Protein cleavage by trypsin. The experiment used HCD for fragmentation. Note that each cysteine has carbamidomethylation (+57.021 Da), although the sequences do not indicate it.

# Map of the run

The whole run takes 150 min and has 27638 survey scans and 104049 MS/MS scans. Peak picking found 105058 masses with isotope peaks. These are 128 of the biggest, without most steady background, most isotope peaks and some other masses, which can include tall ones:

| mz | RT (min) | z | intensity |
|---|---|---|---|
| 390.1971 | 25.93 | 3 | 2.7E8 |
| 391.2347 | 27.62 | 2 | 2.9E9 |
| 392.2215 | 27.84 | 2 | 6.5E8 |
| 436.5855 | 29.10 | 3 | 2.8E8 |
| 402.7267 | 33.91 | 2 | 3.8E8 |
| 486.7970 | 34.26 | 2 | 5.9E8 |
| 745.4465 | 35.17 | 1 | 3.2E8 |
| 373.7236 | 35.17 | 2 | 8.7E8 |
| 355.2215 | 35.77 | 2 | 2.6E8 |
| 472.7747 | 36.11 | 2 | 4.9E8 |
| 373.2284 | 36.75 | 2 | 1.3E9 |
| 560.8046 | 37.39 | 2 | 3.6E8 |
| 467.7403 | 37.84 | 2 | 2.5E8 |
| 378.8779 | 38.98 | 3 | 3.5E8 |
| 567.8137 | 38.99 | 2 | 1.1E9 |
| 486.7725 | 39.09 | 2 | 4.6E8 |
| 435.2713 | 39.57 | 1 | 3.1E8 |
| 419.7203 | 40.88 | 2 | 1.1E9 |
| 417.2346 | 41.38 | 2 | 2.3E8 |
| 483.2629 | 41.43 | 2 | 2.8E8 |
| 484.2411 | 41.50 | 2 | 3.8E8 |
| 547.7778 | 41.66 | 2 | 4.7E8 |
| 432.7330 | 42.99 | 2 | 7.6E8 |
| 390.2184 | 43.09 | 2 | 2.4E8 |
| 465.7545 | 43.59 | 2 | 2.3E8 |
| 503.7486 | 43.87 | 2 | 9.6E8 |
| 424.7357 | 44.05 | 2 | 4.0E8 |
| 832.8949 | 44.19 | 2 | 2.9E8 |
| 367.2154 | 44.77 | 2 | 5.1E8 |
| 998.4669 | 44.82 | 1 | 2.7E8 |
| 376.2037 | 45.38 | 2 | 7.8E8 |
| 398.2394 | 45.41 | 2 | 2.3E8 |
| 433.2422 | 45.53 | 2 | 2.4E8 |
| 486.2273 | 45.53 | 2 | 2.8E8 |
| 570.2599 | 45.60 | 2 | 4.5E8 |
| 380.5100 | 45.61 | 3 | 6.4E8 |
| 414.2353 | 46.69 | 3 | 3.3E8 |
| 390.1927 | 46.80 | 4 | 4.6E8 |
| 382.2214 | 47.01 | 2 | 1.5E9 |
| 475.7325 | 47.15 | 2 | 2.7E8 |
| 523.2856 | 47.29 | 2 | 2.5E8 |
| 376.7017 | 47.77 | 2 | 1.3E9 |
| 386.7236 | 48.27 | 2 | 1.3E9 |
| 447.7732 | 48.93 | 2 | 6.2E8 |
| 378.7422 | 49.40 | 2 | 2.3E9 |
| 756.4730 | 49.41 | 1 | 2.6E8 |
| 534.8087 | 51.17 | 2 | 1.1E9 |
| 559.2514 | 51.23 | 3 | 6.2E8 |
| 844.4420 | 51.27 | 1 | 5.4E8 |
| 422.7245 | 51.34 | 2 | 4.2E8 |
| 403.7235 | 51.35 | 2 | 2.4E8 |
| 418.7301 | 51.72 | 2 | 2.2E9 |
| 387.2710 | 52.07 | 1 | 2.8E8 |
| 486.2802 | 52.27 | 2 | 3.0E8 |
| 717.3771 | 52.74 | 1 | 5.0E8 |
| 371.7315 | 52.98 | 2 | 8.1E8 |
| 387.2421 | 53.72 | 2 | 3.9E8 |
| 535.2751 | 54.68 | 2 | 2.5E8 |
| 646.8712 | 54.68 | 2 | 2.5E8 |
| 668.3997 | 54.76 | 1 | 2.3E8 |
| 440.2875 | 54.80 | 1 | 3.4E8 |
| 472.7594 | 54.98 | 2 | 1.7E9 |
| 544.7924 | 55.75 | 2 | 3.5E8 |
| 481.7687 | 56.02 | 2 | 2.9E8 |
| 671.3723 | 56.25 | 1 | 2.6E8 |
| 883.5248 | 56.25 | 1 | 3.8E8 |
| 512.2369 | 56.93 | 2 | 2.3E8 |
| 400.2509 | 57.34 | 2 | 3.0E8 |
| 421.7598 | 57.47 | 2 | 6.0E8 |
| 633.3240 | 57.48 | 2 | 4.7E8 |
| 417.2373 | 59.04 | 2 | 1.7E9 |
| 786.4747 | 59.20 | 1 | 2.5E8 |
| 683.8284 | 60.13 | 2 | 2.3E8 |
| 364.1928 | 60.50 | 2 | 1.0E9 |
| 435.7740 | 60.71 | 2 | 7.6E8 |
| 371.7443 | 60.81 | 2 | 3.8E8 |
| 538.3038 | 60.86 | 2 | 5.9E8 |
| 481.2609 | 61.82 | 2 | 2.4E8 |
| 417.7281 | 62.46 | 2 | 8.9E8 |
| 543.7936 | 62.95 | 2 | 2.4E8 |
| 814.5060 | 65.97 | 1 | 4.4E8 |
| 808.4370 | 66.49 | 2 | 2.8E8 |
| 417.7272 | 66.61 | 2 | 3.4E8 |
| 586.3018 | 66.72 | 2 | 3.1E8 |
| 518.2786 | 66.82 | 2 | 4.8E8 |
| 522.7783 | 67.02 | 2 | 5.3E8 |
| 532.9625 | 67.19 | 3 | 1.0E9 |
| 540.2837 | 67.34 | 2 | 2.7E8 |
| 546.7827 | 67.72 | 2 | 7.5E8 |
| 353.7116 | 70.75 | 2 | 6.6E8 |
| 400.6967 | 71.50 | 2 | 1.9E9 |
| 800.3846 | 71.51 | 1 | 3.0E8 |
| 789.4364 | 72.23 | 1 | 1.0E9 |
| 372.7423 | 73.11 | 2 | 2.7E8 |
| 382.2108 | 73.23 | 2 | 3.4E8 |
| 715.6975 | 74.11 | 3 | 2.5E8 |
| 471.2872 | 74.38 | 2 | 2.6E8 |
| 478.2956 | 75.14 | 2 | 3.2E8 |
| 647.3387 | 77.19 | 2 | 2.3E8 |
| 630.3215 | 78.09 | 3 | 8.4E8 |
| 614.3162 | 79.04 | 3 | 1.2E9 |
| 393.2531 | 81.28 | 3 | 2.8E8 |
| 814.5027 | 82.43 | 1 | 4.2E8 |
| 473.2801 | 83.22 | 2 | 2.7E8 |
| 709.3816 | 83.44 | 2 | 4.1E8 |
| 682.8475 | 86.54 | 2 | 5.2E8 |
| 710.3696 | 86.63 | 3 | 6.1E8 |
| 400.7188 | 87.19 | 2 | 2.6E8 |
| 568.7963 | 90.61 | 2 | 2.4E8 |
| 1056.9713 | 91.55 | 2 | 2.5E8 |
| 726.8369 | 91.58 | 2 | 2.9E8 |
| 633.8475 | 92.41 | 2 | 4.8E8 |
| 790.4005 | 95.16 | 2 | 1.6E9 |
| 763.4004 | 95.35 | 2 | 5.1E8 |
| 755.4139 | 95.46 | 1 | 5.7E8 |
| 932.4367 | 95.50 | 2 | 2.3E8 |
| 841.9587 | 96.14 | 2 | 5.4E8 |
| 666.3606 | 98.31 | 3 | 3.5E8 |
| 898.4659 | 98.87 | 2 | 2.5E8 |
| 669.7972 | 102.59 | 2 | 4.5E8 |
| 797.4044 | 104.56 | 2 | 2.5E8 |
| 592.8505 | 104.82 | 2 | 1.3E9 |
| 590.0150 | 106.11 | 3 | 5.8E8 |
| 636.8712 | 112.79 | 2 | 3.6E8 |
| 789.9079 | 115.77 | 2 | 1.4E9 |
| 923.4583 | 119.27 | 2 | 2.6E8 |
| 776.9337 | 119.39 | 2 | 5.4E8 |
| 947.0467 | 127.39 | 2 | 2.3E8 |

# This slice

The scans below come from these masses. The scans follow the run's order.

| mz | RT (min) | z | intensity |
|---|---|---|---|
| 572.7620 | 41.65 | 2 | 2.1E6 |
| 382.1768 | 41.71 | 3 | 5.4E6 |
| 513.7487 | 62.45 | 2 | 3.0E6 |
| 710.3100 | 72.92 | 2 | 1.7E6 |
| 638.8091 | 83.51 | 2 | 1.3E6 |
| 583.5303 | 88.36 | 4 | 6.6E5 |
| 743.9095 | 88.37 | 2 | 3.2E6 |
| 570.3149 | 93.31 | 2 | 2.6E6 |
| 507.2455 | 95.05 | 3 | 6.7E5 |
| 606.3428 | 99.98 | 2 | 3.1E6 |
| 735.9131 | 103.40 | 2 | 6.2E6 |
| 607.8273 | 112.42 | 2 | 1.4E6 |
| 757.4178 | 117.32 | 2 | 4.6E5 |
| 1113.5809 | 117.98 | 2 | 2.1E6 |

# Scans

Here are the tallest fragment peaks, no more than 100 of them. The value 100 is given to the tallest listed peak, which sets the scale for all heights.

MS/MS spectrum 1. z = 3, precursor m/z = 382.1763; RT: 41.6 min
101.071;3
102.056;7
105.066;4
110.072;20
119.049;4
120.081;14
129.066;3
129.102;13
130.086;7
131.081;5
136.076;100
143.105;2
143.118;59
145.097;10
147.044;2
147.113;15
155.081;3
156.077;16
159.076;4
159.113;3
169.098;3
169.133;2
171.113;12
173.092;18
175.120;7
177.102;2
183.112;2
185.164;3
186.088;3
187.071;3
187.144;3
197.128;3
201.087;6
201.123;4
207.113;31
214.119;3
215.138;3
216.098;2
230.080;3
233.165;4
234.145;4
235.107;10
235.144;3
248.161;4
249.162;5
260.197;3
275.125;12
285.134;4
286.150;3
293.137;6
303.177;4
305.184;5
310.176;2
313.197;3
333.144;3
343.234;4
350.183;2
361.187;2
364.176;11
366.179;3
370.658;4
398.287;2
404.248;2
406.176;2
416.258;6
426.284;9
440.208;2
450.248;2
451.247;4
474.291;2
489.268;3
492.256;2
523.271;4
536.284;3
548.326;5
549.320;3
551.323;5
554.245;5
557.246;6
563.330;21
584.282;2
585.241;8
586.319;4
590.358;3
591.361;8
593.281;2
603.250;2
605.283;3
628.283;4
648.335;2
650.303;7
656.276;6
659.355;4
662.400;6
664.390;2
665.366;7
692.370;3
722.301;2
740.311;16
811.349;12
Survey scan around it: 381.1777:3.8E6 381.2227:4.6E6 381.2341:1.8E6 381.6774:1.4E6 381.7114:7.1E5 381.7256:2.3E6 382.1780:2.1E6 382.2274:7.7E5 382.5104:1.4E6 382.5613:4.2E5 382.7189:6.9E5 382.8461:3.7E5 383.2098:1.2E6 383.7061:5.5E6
Proposed peptide: AVYAGENFHH
Confidence: 0.95
Other possibilities: none
Peak assignments:
136.08 imm Y
143.12 a2
110.07 imm H
740.31 y6
156.08 y1
120.08 imm F
171.11 b2
811.35 y7
275.13 y2-H2O
102.06 imm E
293.14 y2
554.25 y4
370.66 y6++
333.14 y5-H2O++
722.30 y6-H2O
440.21 y3
406.18 y7++

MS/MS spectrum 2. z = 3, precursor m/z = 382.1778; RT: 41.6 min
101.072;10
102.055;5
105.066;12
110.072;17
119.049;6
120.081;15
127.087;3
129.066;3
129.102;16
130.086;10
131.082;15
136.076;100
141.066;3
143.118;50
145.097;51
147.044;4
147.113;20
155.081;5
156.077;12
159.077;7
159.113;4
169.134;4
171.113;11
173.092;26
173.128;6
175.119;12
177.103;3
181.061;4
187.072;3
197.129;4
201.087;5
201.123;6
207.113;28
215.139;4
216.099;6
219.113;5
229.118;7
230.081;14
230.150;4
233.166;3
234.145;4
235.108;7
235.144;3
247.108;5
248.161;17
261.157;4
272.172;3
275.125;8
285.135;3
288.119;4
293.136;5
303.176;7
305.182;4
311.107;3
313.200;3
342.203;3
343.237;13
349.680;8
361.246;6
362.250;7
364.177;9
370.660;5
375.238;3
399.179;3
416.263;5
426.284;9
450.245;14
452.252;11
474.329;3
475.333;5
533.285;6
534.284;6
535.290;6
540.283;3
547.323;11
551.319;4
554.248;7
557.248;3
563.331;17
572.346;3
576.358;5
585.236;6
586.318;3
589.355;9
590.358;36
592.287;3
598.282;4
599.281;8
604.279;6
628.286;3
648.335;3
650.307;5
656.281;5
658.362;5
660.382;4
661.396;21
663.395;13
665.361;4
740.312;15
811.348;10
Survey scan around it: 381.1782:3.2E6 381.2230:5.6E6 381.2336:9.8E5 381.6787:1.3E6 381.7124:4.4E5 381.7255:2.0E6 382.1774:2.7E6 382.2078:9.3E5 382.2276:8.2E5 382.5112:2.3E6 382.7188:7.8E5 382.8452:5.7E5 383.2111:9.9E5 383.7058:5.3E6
The same precursor as scan 1 and at about the same time. The peaks in common include that scan's b2, y1, y2, y4, y6, y6++ and y7.
Proposed peptide: AVYAGENFHH
Confidence: 0.70
Other possibilities: none
Peak assignments:
136.08 imm Y
143.12 a2
110.07 imm H
120.08 imm F
740.31 y6
156.08 y1
171.11 b2
811.35 y7
275.13 y2-H2O
554.25 y4
102.06 imm E
293.14 y2
370.66 y6++
399.18 internal NFH

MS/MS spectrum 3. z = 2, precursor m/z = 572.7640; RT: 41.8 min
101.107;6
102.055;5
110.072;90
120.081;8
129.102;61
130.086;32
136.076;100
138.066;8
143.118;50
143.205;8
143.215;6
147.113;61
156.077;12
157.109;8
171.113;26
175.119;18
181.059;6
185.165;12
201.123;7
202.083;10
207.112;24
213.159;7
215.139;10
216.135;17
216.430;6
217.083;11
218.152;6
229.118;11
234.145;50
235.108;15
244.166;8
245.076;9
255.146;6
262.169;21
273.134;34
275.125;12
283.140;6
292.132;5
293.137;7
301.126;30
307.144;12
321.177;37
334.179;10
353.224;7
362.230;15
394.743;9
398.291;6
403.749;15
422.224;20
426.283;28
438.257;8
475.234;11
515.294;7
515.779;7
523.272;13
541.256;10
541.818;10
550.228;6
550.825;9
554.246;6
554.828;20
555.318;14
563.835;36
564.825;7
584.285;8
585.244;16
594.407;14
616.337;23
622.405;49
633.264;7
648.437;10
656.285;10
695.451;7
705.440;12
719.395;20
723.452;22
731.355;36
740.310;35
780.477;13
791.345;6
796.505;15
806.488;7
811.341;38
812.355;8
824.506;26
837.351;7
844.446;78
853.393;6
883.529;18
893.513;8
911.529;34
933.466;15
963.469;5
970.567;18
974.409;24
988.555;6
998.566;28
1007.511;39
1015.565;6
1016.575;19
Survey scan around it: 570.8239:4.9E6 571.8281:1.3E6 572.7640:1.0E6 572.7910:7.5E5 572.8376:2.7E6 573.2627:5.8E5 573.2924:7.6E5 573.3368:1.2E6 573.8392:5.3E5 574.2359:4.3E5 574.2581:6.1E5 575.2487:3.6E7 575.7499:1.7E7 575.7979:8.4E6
The same neutral mass as scan 1, at another charge and at about the same time. Shared peaks include that scan's b2, y1, y2, y4, y6 and y7.
Proposed peptide: AVYAGENFHH
Confidence: 0.75
Other possibilities: none
Peak assignments:
136.08 imm Y
110.07 imm H
143.12 a2
811.34 y7
740.31 y6
171.11 b2
974.41 y8
156.08 y1
275.13 y2-H2O
334.18 b3
138.07 y1-H2O
120.08 imm F
293.14 y2
554.25 y4
102.06 imm E

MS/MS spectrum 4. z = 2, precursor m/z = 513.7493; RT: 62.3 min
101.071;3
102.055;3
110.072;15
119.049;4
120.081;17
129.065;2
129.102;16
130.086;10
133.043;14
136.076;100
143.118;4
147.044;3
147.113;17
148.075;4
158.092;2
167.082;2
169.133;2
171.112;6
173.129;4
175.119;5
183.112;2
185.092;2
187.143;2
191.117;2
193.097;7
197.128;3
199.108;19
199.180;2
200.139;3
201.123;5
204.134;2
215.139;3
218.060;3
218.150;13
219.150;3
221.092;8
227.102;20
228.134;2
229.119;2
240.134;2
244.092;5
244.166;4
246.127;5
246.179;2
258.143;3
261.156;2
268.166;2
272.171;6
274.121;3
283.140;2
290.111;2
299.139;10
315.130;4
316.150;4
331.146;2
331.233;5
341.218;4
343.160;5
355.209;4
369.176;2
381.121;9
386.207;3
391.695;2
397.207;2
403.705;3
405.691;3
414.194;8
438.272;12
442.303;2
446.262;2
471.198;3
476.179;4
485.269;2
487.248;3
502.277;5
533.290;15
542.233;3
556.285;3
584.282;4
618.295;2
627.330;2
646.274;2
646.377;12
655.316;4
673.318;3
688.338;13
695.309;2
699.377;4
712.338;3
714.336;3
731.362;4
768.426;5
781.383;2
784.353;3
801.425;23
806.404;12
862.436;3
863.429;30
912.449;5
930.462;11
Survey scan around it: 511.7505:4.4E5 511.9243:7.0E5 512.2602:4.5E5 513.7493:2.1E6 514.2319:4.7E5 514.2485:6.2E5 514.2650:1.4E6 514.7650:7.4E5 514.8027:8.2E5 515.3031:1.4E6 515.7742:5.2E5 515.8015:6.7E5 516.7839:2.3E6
Proposed peptide: YGCLSDIAK
Confidence: 0.99
Other possibilities: none
Peak assignments:
136.08 imm Y
863.43 y8
147.11 y1
129.10 y1-H2O
533.29 y5
133.04 imm C(cam)
218.15 y2
646.38 y6
806.40 y7
130.09 y1-NH3
381.12 b3
221.09 b2
193.10 a2
331.23 y3
201.12 y2-NH3
316.15 internal LSD
476.18 internal CLSD
258.14 y5-H2O++
200.14 y2-H2O
403.71 y7++
446.26 y4

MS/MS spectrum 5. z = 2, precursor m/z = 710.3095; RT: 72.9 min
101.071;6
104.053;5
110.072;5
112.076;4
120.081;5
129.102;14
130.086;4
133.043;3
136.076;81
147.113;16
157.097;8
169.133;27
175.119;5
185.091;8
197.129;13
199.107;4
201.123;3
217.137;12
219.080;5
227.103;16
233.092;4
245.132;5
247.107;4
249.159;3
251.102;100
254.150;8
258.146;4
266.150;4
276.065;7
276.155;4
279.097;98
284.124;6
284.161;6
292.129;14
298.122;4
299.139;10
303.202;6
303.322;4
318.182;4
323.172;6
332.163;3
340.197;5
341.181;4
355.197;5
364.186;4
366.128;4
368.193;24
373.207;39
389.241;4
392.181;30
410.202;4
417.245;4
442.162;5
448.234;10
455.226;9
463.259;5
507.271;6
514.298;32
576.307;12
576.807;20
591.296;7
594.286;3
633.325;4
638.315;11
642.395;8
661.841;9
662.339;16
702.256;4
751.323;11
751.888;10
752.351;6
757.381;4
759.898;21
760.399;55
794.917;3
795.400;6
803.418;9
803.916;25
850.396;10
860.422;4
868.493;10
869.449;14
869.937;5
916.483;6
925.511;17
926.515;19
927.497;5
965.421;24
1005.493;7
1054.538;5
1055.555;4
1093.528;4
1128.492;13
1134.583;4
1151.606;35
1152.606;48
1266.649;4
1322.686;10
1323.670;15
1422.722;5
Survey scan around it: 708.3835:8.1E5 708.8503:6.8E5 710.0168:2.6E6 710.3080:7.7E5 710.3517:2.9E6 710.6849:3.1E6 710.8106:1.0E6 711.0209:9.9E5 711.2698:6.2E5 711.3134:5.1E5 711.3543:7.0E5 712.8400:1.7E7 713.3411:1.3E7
Proposed peptide: GAYYDVCSDIEK
Confidence: 0.98
Other possibilities: none
Peak assignments:
136.08 imm Y
965.42 y8
147.11 y1
129.10 y1-H2O
292.13 b3
1128.49 y9
751.32 y6
850.40 y7
591.30 y5
101.07 a2
130.09 y1-NH3
276.16 y2
258.15 y2-H2O
389.24 y3
133.04 imm C(cam)

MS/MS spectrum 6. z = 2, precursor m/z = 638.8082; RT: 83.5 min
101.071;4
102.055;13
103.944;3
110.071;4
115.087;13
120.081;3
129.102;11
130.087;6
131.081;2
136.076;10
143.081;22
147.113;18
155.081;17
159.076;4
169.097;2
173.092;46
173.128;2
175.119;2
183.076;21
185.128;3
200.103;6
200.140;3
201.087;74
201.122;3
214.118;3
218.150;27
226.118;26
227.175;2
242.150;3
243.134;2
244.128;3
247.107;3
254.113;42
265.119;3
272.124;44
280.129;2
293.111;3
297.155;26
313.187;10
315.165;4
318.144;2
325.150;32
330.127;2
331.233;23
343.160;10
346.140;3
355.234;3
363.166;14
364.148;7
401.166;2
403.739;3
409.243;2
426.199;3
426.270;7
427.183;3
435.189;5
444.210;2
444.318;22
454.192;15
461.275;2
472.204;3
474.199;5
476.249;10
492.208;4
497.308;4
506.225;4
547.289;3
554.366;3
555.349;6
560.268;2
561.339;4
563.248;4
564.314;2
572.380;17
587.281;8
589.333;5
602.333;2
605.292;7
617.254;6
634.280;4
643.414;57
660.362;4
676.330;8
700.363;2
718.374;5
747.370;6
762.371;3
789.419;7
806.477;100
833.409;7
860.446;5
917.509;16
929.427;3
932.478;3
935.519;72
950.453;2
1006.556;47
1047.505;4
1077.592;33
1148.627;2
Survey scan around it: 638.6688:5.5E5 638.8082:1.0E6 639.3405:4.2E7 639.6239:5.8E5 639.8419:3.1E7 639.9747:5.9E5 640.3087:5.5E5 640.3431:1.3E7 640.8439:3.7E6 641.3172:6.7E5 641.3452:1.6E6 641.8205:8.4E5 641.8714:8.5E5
Proposed peptide: SAADVACWGALR
Confidence: 0.65
Other possibilities: none
Peak assignments:
833.41 y7
1047.51 y9
159.08 b2
426.20 b5-H2O
932.48 y8
762.37 y6
131.08 a2
175.12 y1
444.21 b5

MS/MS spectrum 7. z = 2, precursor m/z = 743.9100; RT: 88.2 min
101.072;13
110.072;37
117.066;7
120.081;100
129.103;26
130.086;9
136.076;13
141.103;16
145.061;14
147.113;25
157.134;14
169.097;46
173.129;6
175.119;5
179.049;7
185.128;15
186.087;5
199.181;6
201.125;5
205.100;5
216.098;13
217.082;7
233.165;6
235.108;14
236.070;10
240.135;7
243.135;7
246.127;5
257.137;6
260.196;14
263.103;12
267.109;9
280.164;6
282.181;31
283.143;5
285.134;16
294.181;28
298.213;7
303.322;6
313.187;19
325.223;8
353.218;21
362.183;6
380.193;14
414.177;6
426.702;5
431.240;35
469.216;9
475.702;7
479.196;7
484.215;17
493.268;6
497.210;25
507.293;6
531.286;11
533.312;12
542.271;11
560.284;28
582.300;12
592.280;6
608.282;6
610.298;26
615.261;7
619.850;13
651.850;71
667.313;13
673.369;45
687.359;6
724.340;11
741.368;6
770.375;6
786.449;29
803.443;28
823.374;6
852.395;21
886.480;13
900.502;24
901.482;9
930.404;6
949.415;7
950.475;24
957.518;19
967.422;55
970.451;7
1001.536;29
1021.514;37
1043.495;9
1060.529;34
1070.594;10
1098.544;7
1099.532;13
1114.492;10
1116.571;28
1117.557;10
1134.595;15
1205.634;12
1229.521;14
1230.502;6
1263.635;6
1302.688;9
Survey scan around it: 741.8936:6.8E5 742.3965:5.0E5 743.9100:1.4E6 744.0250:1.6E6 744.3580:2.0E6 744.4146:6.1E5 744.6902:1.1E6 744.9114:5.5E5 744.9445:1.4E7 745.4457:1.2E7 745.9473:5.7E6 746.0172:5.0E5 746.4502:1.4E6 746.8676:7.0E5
Proposed peptide: IAPALAM[Oxidation]GNVCILK
Confidence: 0.99
Other possibilities: none
Peak assignments:
651.85 y12++
1021.51 y9
282.18 b3
803.44 y7
129.10 y1-H2O
147.11 y1
950.48 y8
353.22 b4
957.52 y9-CH4SO
185.13 b2
1134.60 y10
260.20 y2
157.13 a2
886.48 y8-CH4SO
619.85 y12-CH4SO++
1205.63 y11
533.31 y4
1070.59 y10-CH4SO
1302.69 y12
130.09 y1-NH3
325.22 a4
240.14 internal APA
687.36 y13++

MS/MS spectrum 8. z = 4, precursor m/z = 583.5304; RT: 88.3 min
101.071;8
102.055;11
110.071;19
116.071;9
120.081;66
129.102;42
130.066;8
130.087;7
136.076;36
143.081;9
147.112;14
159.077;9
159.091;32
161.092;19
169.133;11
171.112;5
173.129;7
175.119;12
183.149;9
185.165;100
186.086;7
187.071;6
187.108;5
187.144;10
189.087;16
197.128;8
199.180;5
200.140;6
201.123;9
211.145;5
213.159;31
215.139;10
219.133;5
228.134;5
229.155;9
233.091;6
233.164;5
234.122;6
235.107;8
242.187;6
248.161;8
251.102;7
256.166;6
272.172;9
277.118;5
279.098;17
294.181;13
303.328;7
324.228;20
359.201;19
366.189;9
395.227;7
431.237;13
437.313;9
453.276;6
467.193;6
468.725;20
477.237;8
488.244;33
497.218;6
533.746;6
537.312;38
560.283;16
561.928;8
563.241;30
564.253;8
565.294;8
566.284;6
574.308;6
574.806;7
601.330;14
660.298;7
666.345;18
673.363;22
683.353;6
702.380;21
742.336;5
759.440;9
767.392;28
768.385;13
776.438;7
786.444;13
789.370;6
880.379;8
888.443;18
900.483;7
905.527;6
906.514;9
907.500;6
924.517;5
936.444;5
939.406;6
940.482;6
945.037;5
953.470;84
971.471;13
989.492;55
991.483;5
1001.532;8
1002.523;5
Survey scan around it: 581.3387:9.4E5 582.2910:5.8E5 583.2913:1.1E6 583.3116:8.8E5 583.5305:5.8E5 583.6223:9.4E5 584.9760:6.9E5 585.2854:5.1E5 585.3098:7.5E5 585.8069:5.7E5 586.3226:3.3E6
Proposed peptide: TSGNTHLGGQDFDTNLLEHFK
Confidence: 0.90
Other possibilities: none
Peak assignments:
120.08 imm F
129.10 y1-H2O
673.36 y5
110.07 imm H
161.09 a2
189.09 b2
560.28 y4
147.11 y1
431.24 y3
294.18 y2
786.44 y6
102.06 imm E
1001.53 y8
101.07 imm Q
130.09 y1-NH3
900.48 y7

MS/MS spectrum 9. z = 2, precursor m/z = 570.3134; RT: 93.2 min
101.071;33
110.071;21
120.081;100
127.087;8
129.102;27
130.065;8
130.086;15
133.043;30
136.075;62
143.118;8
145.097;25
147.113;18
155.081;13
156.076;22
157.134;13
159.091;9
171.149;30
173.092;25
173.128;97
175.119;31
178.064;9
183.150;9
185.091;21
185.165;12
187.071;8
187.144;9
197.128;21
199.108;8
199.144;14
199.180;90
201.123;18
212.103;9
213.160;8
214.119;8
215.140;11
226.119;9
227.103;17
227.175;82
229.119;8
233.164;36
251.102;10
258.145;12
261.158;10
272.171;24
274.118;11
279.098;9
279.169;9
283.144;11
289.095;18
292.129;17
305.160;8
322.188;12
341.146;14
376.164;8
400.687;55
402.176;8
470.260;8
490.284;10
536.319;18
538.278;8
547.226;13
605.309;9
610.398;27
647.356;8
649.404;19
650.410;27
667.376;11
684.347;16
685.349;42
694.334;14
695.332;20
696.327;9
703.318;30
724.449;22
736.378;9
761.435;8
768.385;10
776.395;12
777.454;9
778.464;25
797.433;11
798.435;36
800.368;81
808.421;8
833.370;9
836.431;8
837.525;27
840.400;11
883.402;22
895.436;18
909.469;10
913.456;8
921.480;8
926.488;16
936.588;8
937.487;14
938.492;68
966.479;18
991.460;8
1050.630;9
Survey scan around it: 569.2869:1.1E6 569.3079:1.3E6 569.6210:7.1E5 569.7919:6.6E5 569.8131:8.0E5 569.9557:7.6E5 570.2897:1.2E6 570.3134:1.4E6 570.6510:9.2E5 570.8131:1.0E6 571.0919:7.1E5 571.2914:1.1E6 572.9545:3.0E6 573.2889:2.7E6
Proposed peptide: LILPGVGNYGH
Confidence: 0.99
Other possibilities: none
Peak assignments:
199.18 a2
227.18 b2
800.37 y8
136.08 imm Y
400.69 y8++
703.32 y7
156.08 y1
110.07 imm H
547.23 y5
274.12 y5++
913.46 y9
214.12 internal GVG
376.16 y3

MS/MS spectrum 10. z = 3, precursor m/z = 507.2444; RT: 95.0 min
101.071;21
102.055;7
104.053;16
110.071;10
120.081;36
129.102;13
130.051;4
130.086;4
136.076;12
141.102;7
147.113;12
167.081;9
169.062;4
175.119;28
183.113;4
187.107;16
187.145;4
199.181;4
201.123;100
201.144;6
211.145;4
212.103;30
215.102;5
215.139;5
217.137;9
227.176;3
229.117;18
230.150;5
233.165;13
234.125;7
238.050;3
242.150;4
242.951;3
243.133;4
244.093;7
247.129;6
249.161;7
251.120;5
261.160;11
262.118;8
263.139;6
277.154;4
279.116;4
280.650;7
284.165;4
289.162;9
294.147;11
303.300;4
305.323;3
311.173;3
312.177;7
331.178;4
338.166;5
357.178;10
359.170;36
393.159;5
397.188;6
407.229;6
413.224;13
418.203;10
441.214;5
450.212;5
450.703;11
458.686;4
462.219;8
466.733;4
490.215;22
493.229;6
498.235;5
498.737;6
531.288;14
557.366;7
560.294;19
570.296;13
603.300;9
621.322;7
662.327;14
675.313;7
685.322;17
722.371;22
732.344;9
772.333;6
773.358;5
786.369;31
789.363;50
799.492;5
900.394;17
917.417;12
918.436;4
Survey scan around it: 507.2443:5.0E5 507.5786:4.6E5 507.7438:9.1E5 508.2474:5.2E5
Proposed peptide: PNFMIQGGDFTHR
Confidence: 0.99
Other possibilities: none
Peak assignments:
789.36 y7
359.17 b3
120.08 imm F
212.10 b2
175.12 y1
490.22 b4
101.07 imm Q
560.29 y4
900.39 y8-NH3
104.05 imm M
413.22 y3
917.42 y8
450.70 y8-NH3++
110.07 imm H
603.30 b5
732.34 y6
462.22 a4
312.18 y2
675.31 y5
280.65 y4++
772.33 y7-NH3
393.16 internal NFM
450.21 y8-H2O++
338.17 y5++
331.18 a3

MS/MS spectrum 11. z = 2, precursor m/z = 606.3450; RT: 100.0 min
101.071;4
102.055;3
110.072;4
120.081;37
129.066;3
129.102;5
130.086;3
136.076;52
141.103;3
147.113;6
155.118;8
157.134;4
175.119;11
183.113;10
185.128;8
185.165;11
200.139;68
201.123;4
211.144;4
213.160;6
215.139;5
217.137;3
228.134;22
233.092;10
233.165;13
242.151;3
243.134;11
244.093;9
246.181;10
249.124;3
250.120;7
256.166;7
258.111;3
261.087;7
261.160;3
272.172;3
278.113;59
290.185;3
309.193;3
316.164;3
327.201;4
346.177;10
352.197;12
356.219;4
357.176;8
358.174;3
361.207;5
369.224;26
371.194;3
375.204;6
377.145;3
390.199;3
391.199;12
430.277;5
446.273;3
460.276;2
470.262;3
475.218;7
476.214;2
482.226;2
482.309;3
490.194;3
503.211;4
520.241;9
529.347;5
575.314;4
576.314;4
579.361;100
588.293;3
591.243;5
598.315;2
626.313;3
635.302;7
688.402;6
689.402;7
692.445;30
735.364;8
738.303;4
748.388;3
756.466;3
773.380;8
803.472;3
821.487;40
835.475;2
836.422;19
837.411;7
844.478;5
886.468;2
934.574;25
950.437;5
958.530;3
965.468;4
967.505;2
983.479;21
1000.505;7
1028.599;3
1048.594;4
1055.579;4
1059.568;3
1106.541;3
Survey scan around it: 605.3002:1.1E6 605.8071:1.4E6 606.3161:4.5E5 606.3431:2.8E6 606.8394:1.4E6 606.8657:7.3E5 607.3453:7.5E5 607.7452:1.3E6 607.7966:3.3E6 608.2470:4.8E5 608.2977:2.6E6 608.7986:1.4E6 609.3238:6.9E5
Proposed peptide: YNIELPLPPR
Confidence: 0.99
Other possibilities: none
Peak assignments:
579.36 y5
200.14 internal NI-CO
278.11 b2
136.08 imm Y
821.49 y7
692.45 y6
369.22 y3
934.57 y8
228.13 internal NI
391.20 b3
352.20 y3-NH3
243.13 internal IE
175.12 y1
520.24 b4
357.18 internal NIE
261.09 b2-NH3
250.12 a2
215.14 internal IE-CO
503.21 b4-NH3
356.22 internal IEL
211.14 internal LP
102.06 imm E
272.17 y2
482.31 y4
290.19 y5++
803.47 y7-H2O
470.26 internal NIEL

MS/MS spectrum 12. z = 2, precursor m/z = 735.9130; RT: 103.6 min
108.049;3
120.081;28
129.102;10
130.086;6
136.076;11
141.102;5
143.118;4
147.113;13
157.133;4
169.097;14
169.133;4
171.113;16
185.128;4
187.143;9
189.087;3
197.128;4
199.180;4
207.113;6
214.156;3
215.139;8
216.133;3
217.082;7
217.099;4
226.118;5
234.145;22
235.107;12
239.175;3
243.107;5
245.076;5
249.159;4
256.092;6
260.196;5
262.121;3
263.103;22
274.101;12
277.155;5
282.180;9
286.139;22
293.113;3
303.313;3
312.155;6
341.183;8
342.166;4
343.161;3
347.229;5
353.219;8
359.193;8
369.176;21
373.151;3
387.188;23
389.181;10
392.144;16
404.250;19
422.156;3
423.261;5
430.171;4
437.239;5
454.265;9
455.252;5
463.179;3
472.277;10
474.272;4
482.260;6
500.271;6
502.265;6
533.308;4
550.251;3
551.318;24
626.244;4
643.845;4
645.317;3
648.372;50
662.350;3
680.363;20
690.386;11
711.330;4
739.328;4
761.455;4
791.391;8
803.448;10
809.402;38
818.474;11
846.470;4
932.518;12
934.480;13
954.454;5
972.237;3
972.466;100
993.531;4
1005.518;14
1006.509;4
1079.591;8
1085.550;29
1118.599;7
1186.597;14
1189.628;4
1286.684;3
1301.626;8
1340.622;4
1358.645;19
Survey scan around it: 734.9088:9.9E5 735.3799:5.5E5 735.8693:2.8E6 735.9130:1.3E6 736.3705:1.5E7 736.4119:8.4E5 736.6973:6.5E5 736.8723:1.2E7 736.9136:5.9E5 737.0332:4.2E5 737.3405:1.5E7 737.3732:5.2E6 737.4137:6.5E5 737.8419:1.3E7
Compared with scan 7, the neutral mass is about 15.99 Da lighter. Recurring here: that scan's b2, b3, b4, y1, y2, y4 and y7. Moved by the same mass: that scan's y8 to 934.48, y9 to 1005.52, y10 to 1118.60, y11 to 1189.63, y12 to 1286.68.
Proposed peptide: IAPALAMGNVCILK
Confidence: 0.90
Other possibilities: none
Peak assignments:
1005.52 y9
147.11 y1
934.48 y8
129.10 y1-H2O
803.45 y7
282.18 b3
353.22 b4
1118.60 y10
130.09 y1-NH3
260.20 y2
643.85 y12++
157.13 a2
185.13 b2
1189.63 y11
533.31 y4
1286.68 y12

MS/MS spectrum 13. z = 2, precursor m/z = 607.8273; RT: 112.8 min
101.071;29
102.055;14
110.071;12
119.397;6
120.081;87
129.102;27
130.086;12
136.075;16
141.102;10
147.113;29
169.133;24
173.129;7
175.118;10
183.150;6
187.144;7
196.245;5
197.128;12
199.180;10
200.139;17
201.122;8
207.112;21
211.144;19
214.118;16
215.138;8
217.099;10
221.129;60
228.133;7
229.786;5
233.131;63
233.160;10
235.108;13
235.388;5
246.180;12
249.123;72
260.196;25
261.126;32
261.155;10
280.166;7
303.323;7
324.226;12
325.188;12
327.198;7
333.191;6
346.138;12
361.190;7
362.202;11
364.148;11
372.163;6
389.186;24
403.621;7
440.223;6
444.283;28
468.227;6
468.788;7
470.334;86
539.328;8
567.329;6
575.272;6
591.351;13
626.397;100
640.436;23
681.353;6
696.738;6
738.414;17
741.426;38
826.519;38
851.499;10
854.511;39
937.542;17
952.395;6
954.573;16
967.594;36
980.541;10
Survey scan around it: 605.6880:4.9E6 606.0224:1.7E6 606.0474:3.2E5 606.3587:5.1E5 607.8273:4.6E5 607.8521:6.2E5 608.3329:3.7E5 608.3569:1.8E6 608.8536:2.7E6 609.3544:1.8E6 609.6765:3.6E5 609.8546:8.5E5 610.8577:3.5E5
Proposed peptide: FSELFFPSIK
Confidence: 0.99
Other possibilities: none
Peak assignments:
120.08 imm F
147.11 y1
444.28 y4
129.10 y1-H2O
260.20 y2
207.11 a2
738.41 y6
102.06 imm E
235.11 b2
591.35 y5
130.09 y1-NH3
346.14 b3-H2O
364.15 b3
980.54 y8
851.50 y7
217.10 b2-H2O

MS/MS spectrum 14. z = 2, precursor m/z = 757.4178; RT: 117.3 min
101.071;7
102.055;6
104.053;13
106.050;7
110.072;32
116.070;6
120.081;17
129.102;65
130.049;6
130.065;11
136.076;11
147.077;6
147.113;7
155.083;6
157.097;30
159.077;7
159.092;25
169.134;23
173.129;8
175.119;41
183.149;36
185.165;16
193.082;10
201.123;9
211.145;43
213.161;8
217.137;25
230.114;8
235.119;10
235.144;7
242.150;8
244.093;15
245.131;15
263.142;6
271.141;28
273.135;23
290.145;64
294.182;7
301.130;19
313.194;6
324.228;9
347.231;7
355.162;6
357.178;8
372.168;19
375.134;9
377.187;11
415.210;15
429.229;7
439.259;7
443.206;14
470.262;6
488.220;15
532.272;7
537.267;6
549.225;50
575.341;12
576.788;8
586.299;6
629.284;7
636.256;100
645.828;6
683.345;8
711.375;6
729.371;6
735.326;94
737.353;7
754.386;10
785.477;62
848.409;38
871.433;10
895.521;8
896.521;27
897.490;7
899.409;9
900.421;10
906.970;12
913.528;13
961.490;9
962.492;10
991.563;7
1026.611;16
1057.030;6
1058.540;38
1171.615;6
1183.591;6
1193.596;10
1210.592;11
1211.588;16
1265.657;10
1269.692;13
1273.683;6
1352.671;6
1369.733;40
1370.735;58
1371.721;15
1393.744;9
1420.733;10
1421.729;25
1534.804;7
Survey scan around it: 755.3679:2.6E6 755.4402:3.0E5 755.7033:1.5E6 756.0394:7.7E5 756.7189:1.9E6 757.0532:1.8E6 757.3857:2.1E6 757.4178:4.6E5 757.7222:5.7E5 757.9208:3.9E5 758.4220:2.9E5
Proposed peptide: LMDQIQPIIDSLK
Confidence: 0.90
Other possibilities: none
Peak assignments:
129.10 y1-H2O
785.48 y7
896.52 y8-NH3
217.14 a2
1026.61 y9
488.22 b4
245.13 b2
104.05 imm M
1269.69 y11
913.53 y8
575.34 y5
895.52 y8-H2O
347.23 y3
147.11 y1
101.07 imm Q
729.37 b6

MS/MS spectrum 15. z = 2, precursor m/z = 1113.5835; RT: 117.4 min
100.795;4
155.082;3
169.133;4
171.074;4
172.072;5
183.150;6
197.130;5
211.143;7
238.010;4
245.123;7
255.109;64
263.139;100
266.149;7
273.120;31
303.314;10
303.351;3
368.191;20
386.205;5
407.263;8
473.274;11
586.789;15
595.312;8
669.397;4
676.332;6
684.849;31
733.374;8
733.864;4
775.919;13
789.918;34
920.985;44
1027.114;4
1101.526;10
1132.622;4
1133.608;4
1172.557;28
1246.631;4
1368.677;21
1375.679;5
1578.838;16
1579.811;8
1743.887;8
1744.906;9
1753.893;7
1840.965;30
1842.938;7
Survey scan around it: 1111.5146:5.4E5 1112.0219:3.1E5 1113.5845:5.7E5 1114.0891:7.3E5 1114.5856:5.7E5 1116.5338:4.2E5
Proposed peptide: NGTLPPASLENGPTHAPVPIPF
Confidence: 0.90
Other possibilities: none
Peak assignments:
263.14 y2
255.11 b3-H2O
920.99 y18++
273.12 b3
1840.97 y18
368.19 b4-H2O
473.27 y4
407.26 internal PVPI
1743.89 y17
595.31 internal PPASLE
266.15 internal PPA
1753.89 b18
211.14 internal LP
245.12 a3
183.15 internal LP-CO
386.21 b4
172.07 b2
1375.68 y13
197.13 internal PV
169.13 internal PV-CO
669.40 y6
1132.62 y11
155.08 internal GP

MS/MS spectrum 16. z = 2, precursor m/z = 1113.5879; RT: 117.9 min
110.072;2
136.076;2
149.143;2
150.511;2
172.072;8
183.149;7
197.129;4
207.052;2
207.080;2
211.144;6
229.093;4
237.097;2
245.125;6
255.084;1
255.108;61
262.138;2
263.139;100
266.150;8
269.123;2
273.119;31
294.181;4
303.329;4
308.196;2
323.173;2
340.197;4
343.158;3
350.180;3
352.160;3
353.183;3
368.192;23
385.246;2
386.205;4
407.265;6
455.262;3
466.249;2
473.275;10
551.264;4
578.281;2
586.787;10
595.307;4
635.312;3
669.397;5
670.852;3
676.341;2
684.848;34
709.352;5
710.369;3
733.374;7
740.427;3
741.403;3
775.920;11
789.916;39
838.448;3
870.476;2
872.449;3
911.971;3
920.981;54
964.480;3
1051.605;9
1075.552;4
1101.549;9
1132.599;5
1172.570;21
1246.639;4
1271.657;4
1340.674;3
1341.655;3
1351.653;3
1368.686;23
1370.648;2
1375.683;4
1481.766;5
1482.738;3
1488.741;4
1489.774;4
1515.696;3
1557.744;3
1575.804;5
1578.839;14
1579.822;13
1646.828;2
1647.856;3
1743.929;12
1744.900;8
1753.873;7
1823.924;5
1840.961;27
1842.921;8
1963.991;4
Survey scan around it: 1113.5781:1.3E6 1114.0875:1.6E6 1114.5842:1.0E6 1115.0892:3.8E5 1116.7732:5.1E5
Same precursor as scan 15. Recurring here: that scan's b18, y2, y4, y6, y11, y13, y18 and y18++.
Proposed peptide: NGTLPPASLENGPTHAPVPIPF
Confidence: 0.99
Other possibilities: none
Peak assignments:
263.14 y2
255.11 b3-H2O
920.98 y18++
273.12 b3
1840.96 y18
368.19 b4-H2O
1743.93 y17
473.28 y4
266.15 internal PPA
172.07 b2
183.15 internal LP-CO
1753.87 b18
211.14 internal LP
245.13 a3
407.27 internal PVPI
1575.80 y15
1132.60 y11
1823.92 y18-NH3
669.40 y6
595.31 internal PPASLE
1963.99 b20
1375.68 y13
294.18 internal PVP
1246.64 y12
386.21 b4
455.26 y4-H2O
1557.74 b16
872.45 y17++
911.97 y18-H2O++
740.43 y7
1646.83 y16
269.12 internal NGP
110.07 imm H
308.20 internal LPP

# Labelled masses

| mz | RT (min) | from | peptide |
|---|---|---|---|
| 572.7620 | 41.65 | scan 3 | AVYAGENFHH (uncertain) |
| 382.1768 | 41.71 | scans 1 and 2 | AVYAGENFHH |
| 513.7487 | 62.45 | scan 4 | YGCLSDIAK |
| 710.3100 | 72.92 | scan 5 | GAYYDVCSDIEK |
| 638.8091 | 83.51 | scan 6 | SAADVACWGALR (uncertain) |
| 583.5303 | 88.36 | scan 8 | TSGNTHLGGQDFDTNLLEHFK |
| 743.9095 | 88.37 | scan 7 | IAPALAM[Oxidation]GNVCILK |
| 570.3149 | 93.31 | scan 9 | LILPGVGNYGH |
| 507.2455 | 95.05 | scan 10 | PNFMIQGGDFTHR |
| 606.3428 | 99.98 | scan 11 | YNIELPLPPR |
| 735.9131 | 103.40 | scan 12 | IAPALAMGNVCILK |
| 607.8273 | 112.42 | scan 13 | FSELFFPSIK |
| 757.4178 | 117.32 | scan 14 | LMDQIQPIIDSLK |
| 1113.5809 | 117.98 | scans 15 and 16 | NGTLPPASLENGPTHAPVPIPF |